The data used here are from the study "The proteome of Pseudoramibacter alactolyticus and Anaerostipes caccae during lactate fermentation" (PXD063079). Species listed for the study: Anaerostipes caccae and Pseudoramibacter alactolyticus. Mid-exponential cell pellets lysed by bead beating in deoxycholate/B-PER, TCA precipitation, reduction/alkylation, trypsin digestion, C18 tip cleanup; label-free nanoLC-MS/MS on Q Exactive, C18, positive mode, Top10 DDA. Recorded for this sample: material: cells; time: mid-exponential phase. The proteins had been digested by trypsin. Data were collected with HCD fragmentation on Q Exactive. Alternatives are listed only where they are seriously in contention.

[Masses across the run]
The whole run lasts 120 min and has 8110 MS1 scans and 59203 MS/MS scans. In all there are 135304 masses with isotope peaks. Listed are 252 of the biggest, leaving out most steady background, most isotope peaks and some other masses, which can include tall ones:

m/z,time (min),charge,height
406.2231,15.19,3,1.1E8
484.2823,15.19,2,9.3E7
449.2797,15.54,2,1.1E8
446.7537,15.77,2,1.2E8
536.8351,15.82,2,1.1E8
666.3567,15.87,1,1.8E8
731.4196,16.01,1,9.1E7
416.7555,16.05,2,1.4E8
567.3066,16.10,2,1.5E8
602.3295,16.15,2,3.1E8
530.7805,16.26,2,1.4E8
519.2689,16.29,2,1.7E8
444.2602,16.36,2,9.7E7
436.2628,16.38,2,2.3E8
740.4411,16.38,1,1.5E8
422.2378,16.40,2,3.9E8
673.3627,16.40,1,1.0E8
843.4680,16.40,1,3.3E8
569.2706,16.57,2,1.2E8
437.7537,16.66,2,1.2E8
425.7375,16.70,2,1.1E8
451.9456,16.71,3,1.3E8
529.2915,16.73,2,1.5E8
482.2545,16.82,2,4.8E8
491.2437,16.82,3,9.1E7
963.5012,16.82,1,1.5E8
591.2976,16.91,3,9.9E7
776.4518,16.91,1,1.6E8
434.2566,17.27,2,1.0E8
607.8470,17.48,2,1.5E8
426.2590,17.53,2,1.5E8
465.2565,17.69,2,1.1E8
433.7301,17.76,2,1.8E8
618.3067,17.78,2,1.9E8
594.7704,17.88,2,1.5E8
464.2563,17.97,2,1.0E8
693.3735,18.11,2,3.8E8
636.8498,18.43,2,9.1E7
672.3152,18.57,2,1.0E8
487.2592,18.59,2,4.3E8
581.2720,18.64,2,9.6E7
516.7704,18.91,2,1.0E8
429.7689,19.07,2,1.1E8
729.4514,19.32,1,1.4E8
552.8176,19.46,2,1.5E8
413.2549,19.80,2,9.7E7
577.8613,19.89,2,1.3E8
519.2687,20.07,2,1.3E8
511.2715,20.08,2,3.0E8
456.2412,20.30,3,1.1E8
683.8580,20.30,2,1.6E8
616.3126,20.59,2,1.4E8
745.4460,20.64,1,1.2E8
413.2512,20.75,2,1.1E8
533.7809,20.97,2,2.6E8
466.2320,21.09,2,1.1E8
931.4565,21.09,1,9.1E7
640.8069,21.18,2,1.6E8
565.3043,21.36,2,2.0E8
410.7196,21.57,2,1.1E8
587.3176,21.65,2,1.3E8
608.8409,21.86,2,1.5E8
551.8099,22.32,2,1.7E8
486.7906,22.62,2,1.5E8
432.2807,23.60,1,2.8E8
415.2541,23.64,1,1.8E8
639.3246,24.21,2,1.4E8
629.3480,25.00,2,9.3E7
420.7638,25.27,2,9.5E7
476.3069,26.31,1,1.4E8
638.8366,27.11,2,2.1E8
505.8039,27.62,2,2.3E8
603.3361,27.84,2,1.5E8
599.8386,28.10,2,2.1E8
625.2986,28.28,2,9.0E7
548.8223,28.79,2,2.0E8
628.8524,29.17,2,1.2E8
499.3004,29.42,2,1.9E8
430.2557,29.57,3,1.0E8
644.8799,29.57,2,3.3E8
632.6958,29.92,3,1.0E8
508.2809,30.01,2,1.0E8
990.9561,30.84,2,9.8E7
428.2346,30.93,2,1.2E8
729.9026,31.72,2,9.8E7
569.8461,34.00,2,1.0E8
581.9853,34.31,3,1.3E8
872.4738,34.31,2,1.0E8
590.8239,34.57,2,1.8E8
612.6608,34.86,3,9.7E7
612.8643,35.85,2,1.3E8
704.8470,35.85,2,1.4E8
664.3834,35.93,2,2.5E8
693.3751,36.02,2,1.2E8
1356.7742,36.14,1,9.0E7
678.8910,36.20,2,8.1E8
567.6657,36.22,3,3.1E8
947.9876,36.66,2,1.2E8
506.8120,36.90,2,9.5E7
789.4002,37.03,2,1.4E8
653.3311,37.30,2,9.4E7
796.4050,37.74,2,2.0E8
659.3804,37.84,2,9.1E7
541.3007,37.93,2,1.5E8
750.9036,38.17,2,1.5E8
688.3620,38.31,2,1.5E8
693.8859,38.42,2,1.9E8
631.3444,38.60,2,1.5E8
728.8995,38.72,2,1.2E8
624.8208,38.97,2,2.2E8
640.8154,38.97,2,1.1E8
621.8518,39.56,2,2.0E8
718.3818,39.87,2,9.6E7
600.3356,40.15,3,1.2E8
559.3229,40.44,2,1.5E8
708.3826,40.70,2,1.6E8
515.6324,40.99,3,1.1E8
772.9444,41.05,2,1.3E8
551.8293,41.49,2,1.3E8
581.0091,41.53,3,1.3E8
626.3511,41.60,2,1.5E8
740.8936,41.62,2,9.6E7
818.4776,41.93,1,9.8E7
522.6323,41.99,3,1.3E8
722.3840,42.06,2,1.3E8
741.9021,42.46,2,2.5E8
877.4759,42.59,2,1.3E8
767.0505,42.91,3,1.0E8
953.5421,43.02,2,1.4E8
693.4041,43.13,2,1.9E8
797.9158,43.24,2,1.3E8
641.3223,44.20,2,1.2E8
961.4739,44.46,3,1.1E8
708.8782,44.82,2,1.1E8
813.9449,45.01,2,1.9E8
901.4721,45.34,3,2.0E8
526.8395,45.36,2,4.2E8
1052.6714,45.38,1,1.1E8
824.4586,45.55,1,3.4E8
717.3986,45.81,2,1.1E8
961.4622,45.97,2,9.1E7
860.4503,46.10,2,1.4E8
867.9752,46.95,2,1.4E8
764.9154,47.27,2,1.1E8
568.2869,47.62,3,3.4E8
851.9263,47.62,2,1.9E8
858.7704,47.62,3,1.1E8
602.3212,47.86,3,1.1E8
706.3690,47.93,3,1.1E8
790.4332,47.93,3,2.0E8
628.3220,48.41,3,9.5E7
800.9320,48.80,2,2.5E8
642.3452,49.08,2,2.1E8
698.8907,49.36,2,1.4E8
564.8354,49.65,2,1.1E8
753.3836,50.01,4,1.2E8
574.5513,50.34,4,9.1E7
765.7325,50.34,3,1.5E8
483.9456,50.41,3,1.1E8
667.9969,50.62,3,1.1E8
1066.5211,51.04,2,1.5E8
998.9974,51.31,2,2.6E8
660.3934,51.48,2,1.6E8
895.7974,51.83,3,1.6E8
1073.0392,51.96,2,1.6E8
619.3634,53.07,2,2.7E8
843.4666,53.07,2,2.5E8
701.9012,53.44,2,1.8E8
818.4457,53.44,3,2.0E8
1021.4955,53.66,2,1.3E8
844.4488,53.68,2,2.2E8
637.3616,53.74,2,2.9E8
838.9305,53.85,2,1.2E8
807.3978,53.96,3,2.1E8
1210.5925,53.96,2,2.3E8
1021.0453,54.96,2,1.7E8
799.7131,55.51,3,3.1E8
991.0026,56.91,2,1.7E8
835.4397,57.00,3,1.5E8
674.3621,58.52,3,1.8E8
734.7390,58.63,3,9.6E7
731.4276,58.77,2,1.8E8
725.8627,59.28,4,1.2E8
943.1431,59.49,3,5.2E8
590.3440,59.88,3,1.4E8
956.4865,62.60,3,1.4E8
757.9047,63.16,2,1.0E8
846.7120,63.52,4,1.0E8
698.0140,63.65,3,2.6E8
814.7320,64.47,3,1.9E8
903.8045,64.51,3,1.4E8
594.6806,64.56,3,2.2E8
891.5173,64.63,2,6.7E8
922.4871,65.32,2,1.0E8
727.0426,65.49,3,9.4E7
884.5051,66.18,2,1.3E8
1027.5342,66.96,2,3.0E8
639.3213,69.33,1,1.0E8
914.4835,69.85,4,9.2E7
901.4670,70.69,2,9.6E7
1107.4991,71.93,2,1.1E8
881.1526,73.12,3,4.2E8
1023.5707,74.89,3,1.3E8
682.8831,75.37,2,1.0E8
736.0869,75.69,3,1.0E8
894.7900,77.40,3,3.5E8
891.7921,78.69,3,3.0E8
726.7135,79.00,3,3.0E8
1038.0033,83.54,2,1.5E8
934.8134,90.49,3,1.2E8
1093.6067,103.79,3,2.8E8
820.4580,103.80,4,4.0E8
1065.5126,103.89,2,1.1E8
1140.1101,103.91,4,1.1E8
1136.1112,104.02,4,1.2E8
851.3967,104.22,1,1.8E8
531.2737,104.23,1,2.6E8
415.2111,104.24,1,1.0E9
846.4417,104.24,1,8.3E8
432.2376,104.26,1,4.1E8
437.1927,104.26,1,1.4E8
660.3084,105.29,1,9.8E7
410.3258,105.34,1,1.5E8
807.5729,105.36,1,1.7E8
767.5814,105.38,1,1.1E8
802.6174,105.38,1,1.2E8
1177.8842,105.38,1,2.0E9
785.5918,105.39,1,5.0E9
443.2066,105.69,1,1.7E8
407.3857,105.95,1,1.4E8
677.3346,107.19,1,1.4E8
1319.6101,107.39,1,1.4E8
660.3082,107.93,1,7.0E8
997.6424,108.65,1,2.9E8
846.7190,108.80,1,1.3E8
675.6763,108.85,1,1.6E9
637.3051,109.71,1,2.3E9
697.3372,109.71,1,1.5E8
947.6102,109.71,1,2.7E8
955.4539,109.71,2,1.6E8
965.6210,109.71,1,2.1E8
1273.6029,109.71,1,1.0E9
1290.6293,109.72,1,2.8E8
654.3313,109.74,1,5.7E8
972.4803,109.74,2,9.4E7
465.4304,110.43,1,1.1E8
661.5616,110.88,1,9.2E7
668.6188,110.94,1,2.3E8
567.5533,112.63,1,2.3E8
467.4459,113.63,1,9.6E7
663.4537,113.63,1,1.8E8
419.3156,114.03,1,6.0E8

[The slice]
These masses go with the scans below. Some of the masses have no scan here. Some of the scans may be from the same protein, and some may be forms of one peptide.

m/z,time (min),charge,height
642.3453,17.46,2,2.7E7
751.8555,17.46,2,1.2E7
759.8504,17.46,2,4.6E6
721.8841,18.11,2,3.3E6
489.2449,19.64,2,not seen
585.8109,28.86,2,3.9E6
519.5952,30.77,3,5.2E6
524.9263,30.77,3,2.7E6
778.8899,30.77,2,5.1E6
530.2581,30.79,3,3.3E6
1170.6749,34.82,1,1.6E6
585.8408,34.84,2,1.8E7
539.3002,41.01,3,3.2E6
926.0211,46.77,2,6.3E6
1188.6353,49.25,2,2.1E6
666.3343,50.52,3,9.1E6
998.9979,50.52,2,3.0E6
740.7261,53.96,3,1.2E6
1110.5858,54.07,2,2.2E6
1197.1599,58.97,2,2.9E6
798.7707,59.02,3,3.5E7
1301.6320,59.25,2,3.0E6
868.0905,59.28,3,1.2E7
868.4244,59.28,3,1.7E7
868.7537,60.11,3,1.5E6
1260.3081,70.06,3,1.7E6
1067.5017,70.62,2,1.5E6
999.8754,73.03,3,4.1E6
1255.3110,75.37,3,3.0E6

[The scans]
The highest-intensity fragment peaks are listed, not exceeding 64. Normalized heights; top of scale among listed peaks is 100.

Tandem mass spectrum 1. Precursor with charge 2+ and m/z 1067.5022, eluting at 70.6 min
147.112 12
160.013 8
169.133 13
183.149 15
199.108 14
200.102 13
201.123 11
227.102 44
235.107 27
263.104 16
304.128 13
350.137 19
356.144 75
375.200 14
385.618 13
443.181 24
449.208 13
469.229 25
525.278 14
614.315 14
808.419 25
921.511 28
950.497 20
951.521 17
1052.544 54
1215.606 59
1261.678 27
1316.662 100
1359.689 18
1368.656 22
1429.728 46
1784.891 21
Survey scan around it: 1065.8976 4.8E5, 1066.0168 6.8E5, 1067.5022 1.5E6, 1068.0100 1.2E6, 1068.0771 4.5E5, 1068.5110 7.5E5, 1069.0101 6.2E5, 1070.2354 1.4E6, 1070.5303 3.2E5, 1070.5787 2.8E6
Peak labels:
  147.112 y1
  808.419 y7
  921.511 y8
  1052.544 y9
  1215.606 y10
  1316.662 y11
  1429.728 y12
  1784.891 y15
  263.104 b2
  350.137 b3
  235.107 a2
  199.108 int PE-CO
  200.102 int AQ
  227.102 int PE
  356.144 int PEE
  443.181 int SPEE
  469.229 int PEEI
Peptide: DFSPEEITYMIDYAQALK [high]

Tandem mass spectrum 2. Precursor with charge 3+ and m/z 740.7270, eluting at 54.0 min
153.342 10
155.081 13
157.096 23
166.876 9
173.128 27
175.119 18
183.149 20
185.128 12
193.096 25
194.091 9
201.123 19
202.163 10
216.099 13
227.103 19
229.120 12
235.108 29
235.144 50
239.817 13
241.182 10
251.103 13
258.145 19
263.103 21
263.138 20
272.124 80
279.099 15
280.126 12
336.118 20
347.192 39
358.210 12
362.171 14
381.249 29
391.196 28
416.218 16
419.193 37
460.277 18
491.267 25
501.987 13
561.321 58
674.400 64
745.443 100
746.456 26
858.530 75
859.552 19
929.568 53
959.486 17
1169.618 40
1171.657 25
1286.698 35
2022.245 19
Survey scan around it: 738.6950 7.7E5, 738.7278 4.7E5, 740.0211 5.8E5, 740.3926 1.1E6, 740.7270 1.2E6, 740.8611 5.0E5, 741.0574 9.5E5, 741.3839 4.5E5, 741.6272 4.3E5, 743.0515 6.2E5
Peak labels:
  347.192 y3
  460.277 y4
  561.321 y5
  674.400 y6
  745.443 y7
  858.530 y8
  929.568 y9
  1171.657 y11
  1286.698 y12
  157.096 b2
  272.124 b3
  419.193 b4
  258.145 y2-H2O
  391.196 a4
  173.128 int SI-CO
  185.128 int AL
  201.123 int SI
  216.099 int NT
  235.108 int DF-CO
  263.103 int DF
  362.171 int VDF
Peptide: GVDFVSINTDNQALALTLAEK at M+1 [high]

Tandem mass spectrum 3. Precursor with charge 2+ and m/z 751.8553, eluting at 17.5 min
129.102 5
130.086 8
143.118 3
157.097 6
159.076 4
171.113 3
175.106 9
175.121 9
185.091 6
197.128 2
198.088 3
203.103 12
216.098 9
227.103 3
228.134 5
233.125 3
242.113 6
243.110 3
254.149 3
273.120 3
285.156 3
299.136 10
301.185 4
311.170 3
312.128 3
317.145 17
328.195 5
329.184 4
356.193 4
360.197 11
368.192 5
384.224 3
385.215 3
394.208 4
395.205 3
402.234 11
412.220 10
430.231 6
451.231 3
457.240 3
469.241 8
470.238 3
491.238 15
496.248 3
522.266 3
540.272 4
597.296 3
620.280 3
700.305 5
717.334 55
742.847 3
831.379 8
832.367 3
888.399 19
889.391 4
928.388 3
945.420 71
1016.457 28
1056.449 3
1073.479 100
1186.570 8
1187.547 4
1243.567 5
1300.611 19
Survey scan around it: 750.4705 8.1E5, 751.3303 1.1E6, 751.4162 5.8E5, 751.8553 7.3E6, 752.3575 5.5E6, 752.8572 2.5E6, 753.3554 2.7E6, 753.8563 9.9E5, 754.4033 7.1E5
Peak labels:
  175.121 y1
  360.197 y3
  491.238 y4
  620.280 y5
  717.334 y6
  831.379 y7
  888.399 y8
  945.420 y9
  1016.457 y10
  1073.479 y11
  1186.570 y12
  1243.567 y13
  1300.611 y14
  203.103 b2
  317.145 b4
  430.231 b5
  700.305 y6-NH3
  928.388 y9-NH3
  1056.449 y11-NH3
  185.091 b2-H2O
  242.113 b3-H2O
  299.136 b4-H2O
  412.220 b5-H2O
  469.241 b6-H2O
  540.272 b7-H2O
  597.296 b8-H2O
  175.106 a2
  402.234 a5
  742.847 precursor-H2O²⁺
  143.118 int GL-CO
  159.076 int TG
  171.113 int GL
  198.088 int TGG-H2O
  216.098 int TGG
  227.103 int PE
  228.134 int GGL
  243.110 int GAGG
  285.156 int GGLG
  329.184 int TGGL
Peptide: TTGGLGAGGNPEMGQR [high]

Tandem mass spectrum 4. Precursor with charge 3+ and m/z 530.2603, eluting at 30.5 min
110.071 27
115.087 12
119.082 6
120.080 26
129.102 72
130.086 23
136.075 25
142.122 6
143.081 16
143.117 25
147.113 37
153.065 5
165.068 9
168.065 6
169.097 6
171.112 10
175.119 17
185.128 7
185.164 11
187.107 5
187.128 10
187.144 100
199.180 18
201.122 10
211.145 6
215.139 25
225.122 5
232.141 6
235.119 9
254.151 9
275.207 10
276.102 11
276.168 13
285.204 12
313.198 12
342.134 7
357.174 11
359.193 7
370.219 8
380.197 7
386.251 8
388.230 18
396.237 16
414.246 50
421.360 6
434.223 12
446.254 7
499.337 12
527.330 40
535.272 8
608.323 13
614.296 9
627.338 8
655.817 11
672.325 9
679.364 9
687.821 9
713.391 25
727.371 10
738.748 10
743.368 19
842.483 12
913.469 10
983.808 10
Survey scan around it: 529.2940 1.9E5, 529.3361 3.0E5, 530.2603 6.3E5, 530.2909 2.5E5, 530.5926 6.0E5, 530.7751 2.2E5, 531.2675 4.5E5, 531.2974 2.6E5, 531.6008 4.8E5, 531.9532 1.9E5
Peak labels:
  175.119 y1
  232.141 y2
  388.230 y4
  535.272 y5
  672.325 y6
  743.368 y7
  913.469 y9
  614.296 y12²⁺
  687.821 y13²⁺
  215.139 b2
  313.198 y3-H2O
  370.219 y4-H2O
  608.323 y6-CH4SO
  679.364 y7-CH4SO
  655.817 y13-CH4SO²⁺
  187.144 a2
  357.174 int DAGL
  110.071 imm. H
Peptide: TIM(+15.99)QDAGLAHM(+15.99)GVGR [high]

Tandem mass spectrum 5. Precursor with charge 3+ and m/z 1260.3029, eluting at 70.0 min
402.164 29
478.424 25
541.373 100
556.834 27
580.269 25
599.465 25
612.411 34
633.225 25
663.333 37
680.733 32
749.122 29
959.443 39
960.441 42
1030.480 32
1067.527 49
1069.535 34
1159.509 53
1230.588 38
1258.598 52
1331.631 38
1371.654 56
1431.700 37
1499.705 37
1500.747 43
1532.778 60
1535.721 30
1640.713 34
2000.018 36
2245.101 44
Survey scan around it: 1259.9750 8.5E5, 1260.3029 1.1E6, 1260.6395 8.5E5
Peak labels:
  541.373 y5
  612.411 y6
  1431.700 y17
  1532.778 y18
  959.443 b9
  1030.480 b10
  1159.509 b11
  580.269 b11²⁺
  1258.598 b12
  1371.654 b13
  1499.705 b14
  2245.101 b21
  1230.588 a12
  402.164 int QGTD
  960.441 b9+i
Peptide: SAEESRDAIAEVIQGTDLLFVTAGM(+15.99)GGGTGSGAAPIIAK at M+2 [low]; else SAEESRDAIAEVIQ(+0.98)GTDLLFVTAGM(+15.99)GGGTGSGAAPIIAK at M+1 [very low]
The 1 Da shift has two readings: isotope or deamidation.

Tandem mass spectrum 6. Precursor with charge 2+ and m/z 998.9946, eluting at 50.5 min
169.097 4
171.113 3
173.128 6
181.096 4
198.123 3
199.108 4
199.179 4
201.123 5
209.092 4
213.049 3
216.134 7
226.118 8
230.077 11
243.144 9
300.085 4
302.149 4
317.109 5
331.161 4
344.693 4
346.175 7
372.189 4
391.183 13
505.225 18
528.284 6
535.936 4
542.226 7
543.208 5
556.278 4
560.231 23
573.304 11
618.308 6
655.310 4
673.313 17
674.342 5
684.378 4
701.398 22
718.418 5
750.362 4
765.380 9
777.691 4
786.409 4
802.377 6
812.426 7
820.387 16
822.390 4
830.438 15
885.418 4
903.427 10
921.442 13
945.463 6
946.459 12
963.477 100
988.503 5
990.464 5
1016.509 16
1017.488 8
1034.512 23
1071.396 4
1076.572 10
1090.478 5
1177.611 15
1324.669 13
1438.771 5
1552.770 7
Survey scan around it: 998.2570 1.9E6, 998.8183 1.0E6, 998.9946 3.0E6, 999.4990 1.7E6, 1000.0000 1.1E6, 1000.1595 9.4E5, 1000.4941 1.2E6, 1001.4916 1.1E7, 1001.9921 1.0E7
Peak labels:
  391.183 y3
  505.225 y4
  618.308 y5
  765.380 y6
  963.477 y8
  1076.572 y9
  1177.611 y10
  1324.669 y11
  1552.770 y13
  230.077 b2
  317.109 b3
  560.231 b5
  673.313 b6
  820.387 b7
  921.442 b8
  1034.512 b9
  945.463 y8-H2O
  946.459 y8-NH3
  213.049 b2-NH3
  300.085 b3-NH3
  542.226 b5-H2O
  543.208 b5-NH3
  655.310 b6-H2O
  802.377 b7-H2O
  903.427 b8-H2O
  1016.509 b9-H2O
  1017.488 b9-NH3
  171.113 int PT-CO
  181.096 int PT-H2O
  198.123 int SK-H2O
  199.108 int PT
  216.134 int SK
  243.144 int NK
  331.161 int DSK
  346.175 int PTF
  372.189 int NKE
  573.304 int PTFLN
  701.398 int PTFLNK
Peptide: NDSKDLFTIPTFLNKED [high]

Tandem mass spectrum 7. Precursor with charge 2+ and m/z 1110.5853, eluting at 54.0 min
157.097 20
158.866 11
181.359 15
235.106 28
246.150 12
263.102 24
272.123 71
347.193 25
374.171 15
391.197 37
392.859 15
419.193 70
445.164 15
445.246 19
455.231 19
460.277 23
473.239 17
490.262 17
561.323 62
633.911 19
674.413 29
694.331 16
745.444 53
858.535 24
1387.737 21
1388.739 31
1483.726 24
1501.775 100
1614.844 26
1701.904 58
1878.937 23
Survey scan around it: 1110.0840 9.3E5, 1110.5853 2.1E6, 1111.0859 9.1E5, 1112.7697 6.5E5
Peak labels:
  347.193 y3
  460.277 y4
  561.323 y5
  674.413 y6
  745.444 y7
  858.535 y8
  1387.737 y13
  1501.775 y14
  1614.844 y15
  1701.904 y16
  157.097 b2
  272.123 b3
  419.193 b4
  391.197 a4
  235.106 int DF-CO
  263.102 int DF
  445.164 int NTDN
  1388.739 y13+i
Peptide: GVDFVSINTDNQALALTLAEK at M+1 [high]

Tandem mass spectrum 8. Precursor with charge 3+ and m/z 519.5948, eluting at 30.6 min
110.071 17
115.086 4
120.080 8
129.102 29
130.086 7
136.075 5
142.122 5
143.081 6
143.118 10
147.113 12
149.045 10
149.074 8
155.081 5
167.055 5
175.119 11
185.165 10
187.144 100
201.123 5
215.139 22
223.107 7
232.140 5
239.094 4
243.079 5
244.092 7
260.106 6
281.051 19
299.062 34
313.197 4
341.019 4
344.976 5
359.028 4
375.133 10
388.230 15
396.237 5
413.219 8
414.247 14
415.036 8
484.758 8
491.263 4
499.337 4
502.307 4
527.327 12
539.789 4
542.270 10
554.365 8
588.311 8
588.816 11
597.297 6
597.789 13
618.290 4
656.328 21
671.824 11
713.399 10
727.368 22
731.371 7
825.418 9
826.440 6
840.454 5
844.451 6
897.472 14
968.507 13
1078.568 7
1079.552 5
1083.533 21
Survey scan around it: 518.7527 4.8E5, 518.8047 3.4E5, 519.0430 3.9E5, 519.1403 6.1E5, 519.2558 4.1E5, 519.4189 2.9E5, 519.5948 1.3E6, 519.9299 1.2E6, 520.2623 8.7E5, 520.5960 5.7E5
Compared with scan 4, this peptide measures about 32.00 Da lighter. Recurring here: that scan's b2, y1, y2 and y4. Moved by the same mass, divided by the ion's charge: scan 4's y13²⁺ to 671.824.
Peak labels:
  175.119 y1
  232.140 y2
  388.230 y4
  656.328 y6
  727.368 y7
  840.454 y8
  897.472 y9
  968.507 y10
  484.758 y10²⁺
  1083.533 y11
  542.270 y11²⁺
  671.824 y13²⁺
  215.139 b2
  313.197 y3-H2O
  597.297 y12-H2O²⁺
  597.789 y12-NH3²⁺
  187.144 a2
  244.092 int QD
  260.106 int MQ
  375.133 int MQD
  110.071 imm. H
Peptide: TIMQDAGLAHMGVGR [high]

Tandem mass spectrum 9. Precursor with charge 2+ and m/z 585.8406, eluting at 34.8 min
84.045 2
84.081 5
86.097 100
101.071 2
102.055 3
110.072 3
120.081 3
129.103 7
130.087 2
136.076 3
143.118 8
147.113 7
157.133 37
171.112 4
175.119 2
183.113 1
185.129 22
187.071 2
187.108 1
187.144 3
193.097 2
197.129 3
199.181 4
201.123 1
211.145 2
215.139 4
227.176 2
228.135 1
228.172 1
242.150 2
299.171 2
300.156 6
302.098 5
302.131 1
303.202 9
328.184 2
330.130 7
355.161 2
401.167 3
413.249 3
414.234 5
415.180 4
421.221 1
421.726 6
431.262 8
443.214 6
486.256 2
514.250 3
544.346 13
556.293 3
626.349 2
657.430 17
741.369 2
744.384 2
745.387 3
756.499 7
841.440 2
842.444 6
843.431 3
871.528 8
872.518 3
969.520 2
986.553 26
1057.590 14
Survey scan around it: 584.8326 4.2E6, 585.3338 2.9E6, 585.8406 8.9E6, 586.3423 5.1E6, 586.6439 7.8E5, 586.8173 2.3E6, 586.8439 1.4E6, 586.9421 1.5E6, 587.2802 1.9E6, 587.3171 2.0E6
Peak labels:
  147.113 y1
  303.202 y3
  431.262 y4
  544.346 y5
  657.430 y6
  756.499 y7
  871.528 y8
  986.553 y9
  1057.590 y10
  185.129 b2
  300.156 b3
  415.180 b4
  514.250 b5
  129.103 y1-H2O
  130.087 y1-NH3
  228.172 y2-H2O
  413.249 y4-H2O
  414.234 y4-NH3
  969.520 y9-NH3
  157.133 a2
  486.256 a5
  187.071 int AD
  199.181 int LL-CO
  227.176 int LL
  242.150 int LQ
  299.171 int LQG
  302.098 int ADD
  328.184 int DVL
  330.130 int DDV
  401.167 int ADDV
  443.214 int DDVL
  84.045 imm. Q-NH3
  84.081 imm. K-NH3
  86.097 imm. L/I
  101.071 imm. Q
Peptide: LADDVLLQGVK [high]

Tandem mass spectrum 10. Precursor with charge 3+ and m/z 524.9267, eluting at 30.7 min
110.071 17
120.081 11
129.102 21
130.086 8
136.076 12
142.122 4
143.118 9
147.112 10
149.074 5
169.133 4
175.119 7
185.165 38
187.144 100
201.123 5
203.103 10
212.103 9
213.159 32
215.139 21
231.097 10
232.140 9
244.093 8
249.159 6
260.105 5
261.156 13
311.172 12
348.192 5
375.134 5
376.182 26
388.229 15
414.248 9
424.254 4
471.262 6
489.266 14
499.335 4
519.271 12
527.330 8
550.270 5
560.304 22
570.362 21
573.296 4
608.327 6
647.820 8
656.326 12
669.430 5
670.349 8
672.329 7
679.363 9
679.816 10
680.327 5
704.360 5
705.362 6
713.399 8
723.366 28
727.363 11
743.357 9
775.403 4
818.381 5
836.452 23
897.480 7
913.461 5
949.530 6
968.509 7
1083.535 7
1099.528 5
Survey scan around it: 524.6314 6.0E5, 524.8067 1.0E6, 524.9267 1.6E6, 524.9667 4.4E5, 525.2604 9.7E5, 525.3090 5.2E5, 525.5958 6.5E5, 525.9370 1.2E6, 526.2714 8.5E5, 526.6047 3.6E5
Compared with scan 4, this peptide measures about 16.00 Da lighter. Shared peaks include scan 4's b2, y1, y2 and y4. Shifted by that mass, divided by the ion's charge: that scan's y5 to 519.271, y6 to 656.326, y7 to 727.363, y13²⁺ to 679.816.
Peak labels:
  175.119 y1
  232.140 y2
  388.229 y4
  519.271 y5
  656.326 y6
  727.363 y7
  968.509 y10
  1083.535 y11
  679.816 y13²⁺
  215.139 b2
  647.820 y13-CH4SO²⁺
  187.144 a2
  244.093 int DAG
  110.071 imm. H
Peptide: TIM(+15.99)QDAGLAHMGVGR [fairly high]

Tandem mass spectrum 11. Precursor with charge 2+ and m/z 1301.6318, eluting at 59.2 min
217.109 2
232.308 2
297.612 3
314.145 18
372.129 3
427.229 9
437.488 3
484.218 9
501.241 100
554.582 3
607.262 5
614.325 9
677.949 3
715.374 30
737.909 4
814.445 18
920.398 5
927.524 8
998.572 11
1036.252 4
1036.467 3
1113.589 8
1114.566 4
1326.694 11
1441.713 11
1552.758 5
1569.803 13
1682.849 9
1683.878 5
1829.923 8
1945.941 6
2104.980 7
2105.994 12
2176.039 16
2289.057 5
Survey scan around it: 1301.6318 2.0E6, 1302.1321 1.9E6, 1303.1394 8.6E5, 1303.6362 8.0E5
Peak labels:
  501.241 y4
  614.325 y5
  715.374 y6
  814.445 y7
  927.524 y8
  998.572 y9
  1113.589 y10
  1326.694 y12
  1441.713 y13
  1569.803 y14
  1682.849 y15
  1829.923 y16
  2104.980 y18
  2176.039 y19
  314.145 b3
  427.229 b4
  920.398 b8
  484.218 y4-NH3
  1552.758 y14-NH3
  2105.994 y18+i
Peptide: NAQIAC(+57.02)DFLQDNVDALVTIPNDR [high]

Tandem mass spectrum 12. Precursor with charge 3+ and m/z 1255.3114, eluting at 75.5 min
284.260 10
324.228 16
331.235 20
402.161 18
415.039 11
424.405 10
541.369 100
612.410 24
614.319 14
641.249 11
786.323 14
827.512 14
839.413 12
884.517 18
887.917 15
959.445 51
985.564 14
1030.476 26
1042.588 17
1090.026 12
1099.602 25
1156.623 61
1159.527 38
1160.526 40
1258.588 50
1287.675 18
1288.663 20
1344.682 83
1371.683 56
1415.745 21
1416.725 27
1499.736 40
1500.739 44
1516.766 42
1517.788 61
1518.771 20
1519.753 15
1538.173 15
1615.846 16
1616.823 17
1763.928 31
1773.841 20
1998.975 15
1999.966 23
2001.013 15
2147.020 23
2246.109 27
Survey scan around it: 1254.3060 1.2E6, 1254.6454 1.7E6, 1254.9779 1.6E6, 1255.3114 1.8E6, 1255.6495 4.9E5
Peak labels:
  331.235 y3
  541.369 y5
  612.410 y6
  827.512 y9
  884.517 y10
  985.564 y11
  1042.588 y12
  1099.602 y13
  1156.623 y14
  1287.675 y15
  1344.682 y16
  1415.745 y17
  1516.766 y18
  1615.846 y19
  959.445 b9
  1030.476 b10
  1159.527 b11
  1258.588 b12
  1371.683 b13
  1499.736 b14
  1998.975 b19
  324.228 int PII
  402.161 int QGTD
  1160.526 b11+i
  1500.739 b14+i
  1999.966 b19+i
Peptide: SAEESRDAIAEVIQGTDLLFVTAGMGGGTGSGAAPIIAK at M+3 [fairly high]

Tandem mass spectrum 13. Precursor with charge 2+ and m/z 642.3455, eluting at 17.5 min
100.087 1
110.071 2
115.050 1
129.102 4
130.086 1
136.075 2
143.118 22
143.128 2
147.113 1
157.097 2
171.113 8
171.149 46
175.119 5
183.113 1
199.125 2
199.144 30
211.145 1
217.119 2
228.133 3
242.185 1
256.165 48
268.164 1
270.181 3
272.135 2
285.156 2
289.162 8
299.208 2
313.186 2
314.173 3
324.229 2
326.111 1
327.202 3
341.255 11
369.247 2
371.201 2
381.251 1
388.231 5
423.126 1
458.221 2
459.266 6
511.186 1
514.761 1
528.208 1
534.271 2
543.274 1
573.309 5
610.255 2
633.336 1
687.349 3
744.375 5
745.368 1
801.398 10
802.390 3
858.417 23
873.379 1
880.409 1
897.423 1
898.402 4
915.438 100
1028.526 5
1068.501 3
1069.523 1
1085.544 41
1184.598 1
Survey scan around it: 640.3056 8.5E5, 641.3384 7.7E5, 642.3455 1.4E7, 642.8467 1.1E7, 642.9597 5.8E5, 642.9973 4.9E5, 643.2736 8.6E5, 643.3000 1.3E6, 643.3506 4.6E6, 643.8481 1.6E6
Peak labels:
  175.119 y1
  289.162 y2
  388.231 y3
  459.266 y4
  573.309 y5
  687.349 y6
  744.375 y7
  801.398 y8
  858.417 y9
  915.438 y10
  458.221 y10²⁺
  1028.526 y11
  514.761 y11²⁺
  1085.544 y12
  543.274 y12²⁺
  1184.598 y13
  199.144 b2
  256.165 b3
  369.247 b4
  272.135 y2-NH3
  371.201 y3-NH3
  898.402 y10-NH3
  171.149 a2
  341.255 a4
  633.336 precursor-H2O²⁺
  115.050 int GG
  129.102 int VG-CO
  143.118 int GI-CO
  157.097 int VG
  171.113 int GI
  228.133 int GIG
  270.181 int VGI
  285.156 int NAV
  327.202 int VGIG
Peptide: VVGIGGGGNNAVNR [high]

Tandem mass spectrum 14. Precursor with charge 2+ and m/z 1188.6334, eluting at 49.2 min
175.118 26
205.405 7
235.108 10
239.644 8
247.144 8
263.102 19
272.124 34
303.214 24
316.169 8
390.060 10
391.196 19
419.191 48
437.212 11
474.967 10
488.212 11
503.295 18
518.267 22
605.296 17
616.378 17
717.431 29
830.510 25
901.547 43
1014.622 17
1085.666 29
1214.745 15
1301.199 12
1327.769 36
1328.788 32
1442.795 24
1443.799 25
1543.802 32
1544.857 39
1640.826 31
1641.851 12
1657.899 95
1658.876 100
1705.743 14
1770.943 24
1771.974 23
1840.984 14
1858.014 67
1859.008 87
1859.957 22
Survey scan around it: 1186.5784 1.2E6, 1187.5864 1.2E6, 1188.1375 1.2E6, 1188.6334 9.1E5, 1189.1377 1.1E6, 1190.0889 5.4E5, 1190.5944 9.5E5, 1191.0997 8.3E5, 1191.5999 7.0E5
Peak labels:
  175.118 y1
  303.214 y2
  503.295 y4
  616.378 y5
  717.431 y6
  830.510 y7
  901.547 y8
  1014.622 y9
  1085.666 y10
  1327.769 y12
  1442.795 y13
  1657.899 y15
  1770.943 y16
  1858.014 y17
  272.124 b3
  419.191 b4
  518.267 b5
  605.296 b6
  1840.984 y17-NH3
  1640.826 b16-H2O
  391.196 a4
  235.108 int DF-CO
  247.144 int FV
  263.102 int DF
  1443.799 y13+i
  1859.008 y17+i
Peptide: GVDFVSINTDNQALALTLAEKR at M+1 [fairly high]

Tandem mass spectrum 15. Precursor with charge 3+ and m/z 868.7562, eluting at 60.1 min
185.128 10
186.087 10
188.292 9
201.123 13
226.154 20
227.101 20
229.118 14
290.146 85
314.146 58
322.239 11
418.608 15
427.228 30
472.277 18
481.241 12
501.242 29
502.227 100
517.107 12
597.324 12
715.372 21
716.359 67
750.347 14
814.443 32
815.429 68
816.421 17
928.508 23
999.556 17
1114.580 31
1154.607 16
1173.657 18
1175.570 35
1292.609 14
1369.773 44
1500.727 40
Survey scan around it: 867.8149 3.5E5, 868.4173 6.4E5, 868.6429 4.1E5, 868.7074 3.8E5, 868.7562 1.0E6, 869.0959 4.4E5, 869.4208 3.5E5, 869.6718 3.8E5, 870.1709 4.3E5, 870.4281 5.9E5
Peak labels:
  290.146 y2
  502.227 y4
  716.359 y6
  815.429 y7
  928.508 y8
  999.556 y9
  1114.580 y10
  186.087 b2
  314.146 b3
  427.228 b4
  481.241 b5-NH3
  185.128 int IA
  201.123 int VT
Peptide: NAQIAC(+57.02)DFLQDNVDALVTIPN(+0.98)DR at M+1 [fairly high]

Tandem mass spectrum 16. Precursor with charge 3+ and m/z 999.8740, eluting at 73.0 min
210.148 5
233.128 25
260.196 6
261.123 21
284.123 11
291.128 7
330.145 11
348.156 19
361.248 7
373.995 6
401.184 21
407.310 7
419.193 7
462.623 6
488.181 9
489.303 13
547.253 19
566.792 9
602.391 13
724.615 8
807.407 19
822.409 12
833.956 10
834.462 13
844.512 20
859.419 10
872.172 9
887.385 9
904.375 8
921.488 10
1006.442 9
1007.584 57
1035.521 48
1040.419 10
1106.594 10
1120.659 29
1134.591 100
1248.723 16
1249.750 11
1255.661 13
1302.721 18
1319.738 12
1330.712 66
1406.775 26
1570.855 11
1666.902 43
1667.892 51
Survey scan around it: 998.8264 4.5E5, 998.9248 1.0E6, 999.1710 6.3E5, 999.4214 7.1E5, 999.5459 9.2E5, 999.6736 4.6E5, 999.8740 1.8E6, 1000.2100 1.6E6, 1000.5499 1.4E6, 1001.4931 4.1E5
Peak labels:
  260.196 y2
  361.248 y3
  489.303 y4
  602.391 y5
  844.512 y7
  1007.584 y8
  1120.659 y9
  1248.723 y10
  1319.738 y11
  1406.775 y12
  1666.902 y14
  833.956 y14²⁺
  807.407 b8
  1035.521 b10
  1134.591 b11
  1330.712 b13
  1302.721 y11-NH3
  1106.594 a11
  233.128 int PY-CO
  261.123 int PY
  330.145 int PYS-H2O
  348.156 int PYS
  419.193 int PYSA
  547.253 int PYSAQ
  834.462 y14²⁺+i
  1667.892 y14+i
Peptide: NVVNTAHALDVPVPYSAQLYEILQTLK at M+1 [high]

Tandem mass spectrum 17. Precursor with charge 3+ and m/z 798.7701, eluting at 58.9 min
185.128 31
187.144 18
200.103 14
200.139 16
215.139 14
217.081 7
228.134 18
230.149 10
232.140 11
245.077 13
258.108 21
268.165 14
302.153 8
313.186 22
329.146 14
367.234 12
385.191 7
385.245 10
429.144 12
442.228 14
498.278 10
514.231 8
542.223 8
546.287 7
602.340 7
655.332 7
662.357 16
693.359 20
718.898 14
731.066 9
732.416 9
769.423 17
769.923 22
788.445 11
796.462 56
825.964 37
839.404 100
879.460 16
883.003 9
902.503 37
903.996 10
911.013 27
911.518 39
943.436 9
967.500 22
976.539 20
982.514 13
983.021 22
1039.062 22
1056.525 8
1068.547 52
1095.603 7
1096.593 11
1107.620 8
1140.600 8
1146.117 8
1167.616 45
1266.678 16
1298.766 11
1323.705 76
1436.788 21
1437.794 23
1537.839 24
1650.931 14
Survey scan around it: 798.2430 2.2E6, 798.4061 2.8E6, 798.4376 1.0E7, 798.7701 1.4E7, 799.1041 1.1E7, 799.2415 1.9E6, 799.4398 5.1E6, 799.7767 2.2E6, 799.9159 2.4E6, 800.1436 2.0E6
Peak labels:
  232.140 y2
  839.404 y7
  967.500 y8
  1068.547 y9
  1167.616 y10
  1266.678 y11
  1323.705 y12
  662.357 y12²⁺
  1436.788 y13
  718.898 y13²⁺
  1537.839 y14
  769.423 y14²⁺
  1650.931 y15
  825.964 y15²⁺
  911.013 y17²⁺
  976.539 y18²⁺
  1140.600 y21²⁺
  185.128 b2
  313.186 b3
  442.228 b4
  902.503 y17-NH3²⁺
  187.144 int LT-CO
  200.103 int AQ
  215.139 int LT
  230.149 int TK
  258.108 int QE
  302.153 int MGI
  329.146 int AQE
  385.245 int GILT
  769.923 y14²⁺+i
  911.518 y17²⁺+i
  1437.794 y13+i
Peptide: IAQEMGILTIGVVTKPFSFEGR at M+1 [high]

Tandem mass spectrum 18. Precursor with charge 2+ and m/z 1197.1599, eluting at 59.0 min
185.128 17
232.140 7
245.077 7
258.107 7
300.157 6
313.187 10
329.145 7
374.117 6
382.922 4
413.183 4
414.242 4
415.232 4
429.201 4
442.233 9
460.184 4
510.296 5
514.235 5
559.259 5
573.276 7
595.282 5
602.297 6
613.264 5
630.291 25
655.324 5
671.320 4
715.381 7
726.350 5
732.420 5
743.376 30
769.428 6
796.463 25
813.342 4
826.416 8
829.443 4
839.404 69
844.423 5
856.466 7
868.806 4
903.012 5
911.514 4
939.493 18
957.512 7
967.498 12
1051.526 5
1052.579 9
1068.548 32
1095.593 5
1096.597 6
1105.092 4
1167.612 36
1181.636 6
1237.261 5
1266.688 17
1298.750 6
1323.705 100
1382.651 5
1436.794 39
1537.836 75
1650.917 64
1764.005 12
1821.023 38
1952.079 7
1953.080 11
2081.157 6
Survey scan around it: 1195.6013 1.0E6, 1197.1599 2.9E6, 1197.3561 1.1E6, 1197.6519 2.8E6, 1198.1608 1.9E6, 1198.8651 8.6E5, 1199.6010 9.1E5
Peak labels:
  232.140 y2
  595.282 y5
  839.404 y7
  967.498 y8
  1068.548 y9
  1167.612 y10
  1266.688 y11
  1323.705 y12
  1436.794 y13
  1537.836 y14
  769.428 y14²⁺
  1650.917 y15
  1764.005 y16
  1821.023 y17
  1952.079 y18
  1105.092 y20²⁺
  185.128 b2
  313.187 b3
  442.233 b4
  573.276 b5
  630.291 b6
  743.376 b7
  856.466 b8
  957.512 b9
  1051.526 y9-NH3
  613.264 b6-NH3
  726.350 b7-NH3
  939.493 b9-H2O
  1052.579 b10-H2O
  602.297 a6
  715.381 a7
  258.107 int QE
  329.145 int AQE
  460.184 int AQEM
  1953.080 y18+i
Peptide: IAQEMGILTIGVVTKPFSFEGR [fairly high]

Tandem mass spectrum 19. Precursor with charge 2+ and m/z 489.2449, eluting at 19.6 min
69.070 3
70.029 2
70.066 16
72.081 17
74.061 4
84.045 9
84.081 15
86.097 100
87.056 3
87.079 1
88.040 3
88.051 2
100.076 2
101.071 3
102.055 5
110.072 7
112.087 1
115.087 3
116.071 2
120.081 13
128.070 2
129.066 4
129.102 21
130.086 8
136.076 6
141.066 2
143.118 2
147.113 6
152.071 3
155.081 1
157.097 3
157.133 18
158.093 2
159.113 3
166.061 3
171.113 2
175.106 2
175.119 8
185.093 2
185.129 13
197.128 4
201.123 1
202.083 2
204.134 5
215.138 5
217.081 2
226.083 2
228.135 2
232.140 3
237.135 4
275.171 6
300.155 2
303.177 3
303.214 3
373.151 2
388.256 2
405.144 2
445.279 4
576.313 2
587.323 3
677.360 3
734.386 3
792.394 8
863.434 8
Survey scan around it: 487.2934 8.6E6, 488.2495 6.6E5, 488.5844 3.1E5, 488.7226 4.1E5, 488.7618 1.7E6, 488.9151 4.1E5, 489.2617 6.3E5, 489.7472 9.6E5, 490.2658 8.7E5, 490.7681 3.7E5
Peak labels:
  175.119 y1
  232.140 y2
  303.177 y3
  587.323 y6
  734.386 y7
  158.093 y1-NH3
  226.083 b2-H2O
  373.151 b3-H2O
  102.055 a1
  84.045 imm. E-H2O
  86.097 imm. L/I
  87.056 imm. N
  112.087 imm. R-NH3
  120.081 imm. F
Peptide: ENFGNLAGR [medium]
Further peaks fit a co-eluting peptide: IADTMGLAGK, charge 2, m/z 488.76; its peaks: y1 147.113, b2 185.129, y2 204.134, y3 275.171, b3 300.155, y4 388.256, y5 445.279, y6 576.313, y7 677.360, y8 792.394

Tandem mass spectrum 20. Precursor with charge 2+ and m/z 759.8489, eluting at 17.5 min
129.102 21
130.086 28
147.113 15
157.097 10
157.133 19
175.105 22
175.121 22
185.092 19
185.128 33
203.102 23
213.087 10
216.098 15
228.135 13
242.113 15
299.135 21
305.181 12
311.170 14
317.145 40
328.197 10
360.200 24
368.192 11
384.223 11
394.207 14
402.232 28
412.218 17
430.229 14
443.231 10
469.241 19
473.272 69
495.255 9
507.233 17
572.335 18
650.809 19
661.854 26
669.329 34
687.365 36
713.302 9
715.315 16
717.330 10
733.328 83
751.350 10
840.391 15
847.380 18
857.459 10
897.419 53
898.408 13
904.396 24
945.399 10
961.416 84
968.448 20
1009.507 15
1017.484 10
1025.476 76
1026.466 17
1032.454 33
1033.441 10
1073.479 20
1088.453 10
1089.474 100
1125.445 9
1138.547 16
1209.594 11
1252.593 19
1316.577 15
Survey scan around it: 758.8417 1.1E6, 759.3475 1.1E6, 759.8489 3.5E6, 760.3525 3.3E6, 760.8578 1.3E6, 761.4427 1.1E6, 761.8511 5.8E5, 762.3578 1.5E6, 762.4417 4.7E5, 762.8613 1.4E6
Relative to scan 3, this peptide measures about 15.99 Da heavier. Shared peaks include that scan's b2, b4, b5, y1 and y3. Moved by the same mass: that scan's y4 to 507.233, y6 to 733.328, y7 to 847.380, y8 to 904.396, y9 to 961.416.
Peak labels:
  175.121 y1
  360.200 y3
  507.233 y4
  733.328 y6
  847.380 y7
  904.396 y8
  961.416 y9
  1032.454 y10
  1089.474 y11
  203.102 b2
  317.145 b4
  430.229 b5
  669.329 y6-CH4SO
  715.315 y6-H2O
  840.391 y8-CH4SO
  897.419 y9-CH4SO
  968.448 y10-CH4SO
  1025.476 y11-CH4SO
  185.092 b2-H2O
  242.113 b3-H2O
  299.135 b4-H2O
  412.218 b5-H2O
  469.241 b6-H2O
  175.105 a2
  402.232 a5
  216.098 int TGG
  228.135 int GGL
Peptide: TTGGLGAGGNPEM(+15.99)GQR [fairly high]

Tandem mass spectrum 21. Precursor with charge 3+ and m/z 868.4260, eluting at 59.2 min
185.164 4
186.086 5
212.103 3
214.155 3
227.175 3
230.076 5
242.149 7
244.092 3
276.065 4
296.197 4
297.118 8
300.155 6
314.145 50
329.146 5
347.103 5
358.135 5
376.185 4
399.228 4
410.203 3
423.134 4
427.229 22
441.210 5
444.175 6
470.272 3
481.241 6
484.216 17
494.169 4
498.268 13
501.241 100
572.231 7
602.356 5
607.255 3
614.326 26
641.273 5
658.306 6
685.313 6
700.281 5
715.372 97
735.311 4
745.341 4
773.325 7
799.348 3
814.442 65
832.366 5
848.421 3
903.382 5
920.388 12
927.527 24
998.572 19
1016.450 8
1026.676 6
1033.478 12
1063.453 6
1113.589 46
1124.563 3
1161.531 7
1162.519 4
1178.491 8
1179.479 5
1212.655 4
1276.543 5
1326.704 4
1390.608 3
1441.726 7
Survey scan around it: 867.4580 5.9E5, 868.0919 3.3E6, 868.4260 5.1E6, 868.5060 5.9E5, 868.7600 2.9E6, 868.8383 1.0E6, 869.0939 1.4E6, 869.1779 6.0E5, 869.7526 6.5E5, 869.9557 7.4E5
Peak labels:
  501.241 y4
  614.326 y5
  715.372 y6
  814.442 y7
  927.527 y8
  998.572 y9
  1113.589 y10
  1212.655 y11
  1326.704 y12
  1441.726 y13
  186.086 b2
  314.145 b3
  427.229 b4
  498.268 b5
  773.325 b7
  920.388 b8
  1033.478 b9
  1161.531 b10
  1390.608 b12
  484.216 y4-NH3
  297.118 b3-NH3
  410.203 b4-NH3
  481.241 b5-NH3
  641.273 b6-NH3
  1016.450 b9-NH3
  470.272 a5
  212.103 int PN
  214.155 int QI-CO
  230.076 int DN
  242.149 int QI
  244.092 int QD
  276.065 int C(+57.02)D
  300.155 int DAL
  329.146 int DNV
  347.103 int AC(+57.02)D
  358.135 int QDN
  376.185 int DFL
  423.134 int C(+57.02)DF
  444.175 int DNVD
  494.169 int AC(+57.02)DF
Peptide: NAQIAC(+57.02)DFLQDNVDALVTIPNDR at M+1 [high]

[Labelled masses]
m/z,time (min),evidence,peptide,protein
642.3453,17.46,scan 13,VVGIGGGGNNAVNR,ftsZ
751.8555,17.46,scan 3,TTGGLGAGGNPEMGQR,ftsZ
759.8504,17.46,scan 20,TTGGLGAGGNPEM(+15.99)GQR,ftsZ
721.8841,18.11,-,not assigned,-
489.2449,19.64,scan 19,ENFGNLAGR (uncertain),"argF, if the peptide is right"
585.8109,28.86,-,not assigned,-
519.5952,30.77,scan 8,TIMQDAGLAHMGVGR,ftsZ
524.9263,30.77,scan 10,TIM(+15.99)QDAGLAHMGVGR,ftsZ
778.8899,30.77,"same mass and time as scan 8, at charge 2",TIMQDAGLAHMGVGR,ftsZ
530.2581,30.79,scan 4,TIM(+15.99)QDAGLAHM(+15.99)GVGR,ftsZ
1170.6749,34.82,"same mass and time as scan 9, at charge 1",LADDVLLQGVK,ftsZ
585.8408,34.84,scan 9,LADDVLLQGVK,ftsZ
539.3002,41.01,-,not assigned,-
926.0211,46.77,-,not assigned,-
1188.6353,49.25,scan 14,GVDFVSINTDNQALALTLAEKR at M+1,ftsZ
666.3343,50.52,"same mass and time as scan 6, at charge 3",NDSKDLFTIPTFLNKED,ftsZ
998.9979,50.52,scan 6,NDSKDLFTIPTFLNKED,ftsZ
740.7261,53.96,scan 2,GVDFVSINTDNQALALTLAEK at M+1,ftsZ
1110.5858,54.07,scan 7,GVDFVSINTDNQALALTLAEK at M+1,ftsZ
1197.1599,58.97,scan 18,IAQEMGILTIGVVTKPFSFEGR,ftsZ
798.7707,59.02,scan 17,IAQEMGILTIGVVTKPFSFEGR at M+1,ftsZ
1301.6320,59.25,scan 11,NAQIAC(+57.02)DFLQDNVDALVTIPNDR,ftsZ
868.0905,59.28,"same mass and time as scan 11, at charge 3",NAQIAC(+57.02)DFLQDNVDALVTIPNDR,ftsZ
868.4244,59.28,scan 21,NAQIAC(+57.02)DFLQDNVDALVTIPNDR at M+1,ftsZ
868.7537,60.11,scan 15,NAQIAC(+57.02)DFLQDNVDALVTIPN(+0.98)DR at M+1,ftsZ
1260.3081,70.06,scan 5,SAEESRDAIAEVIQGTDLLFVTAGM(+15.99)GGGTGSGAAPIIAK at M+2 (uncertain),ftsZ
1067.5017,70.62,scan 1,DFSPEEITYMIDYAQALK,argF
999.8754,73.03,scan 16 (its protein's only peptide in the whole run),NVVNTAHALDVPVPYSAQLYEILQTLK at M+1,Putative 2-hydroxy-3-oxopropionate reductase (E6MES7) (rests on one peptide)
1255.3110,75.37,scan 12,SAEESRDAIAEVIQGTDLLFVTAGMGGGTGSGAAPIIAK at M+3,ftsZ

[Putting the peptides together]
- Scans 2, 3, 4, 5, 6, 7, 8, 9, 10, 11, 12, 13, 14, 15, 17, 18, 20 and 21: 10 peptides of Cell division protein FtsZ (ftsZ, E6MGC4). These scans cover residues 16-29, 37-58, 65-141, 146-168, 185-195, 216-230 and 350-366 of its 366 residues.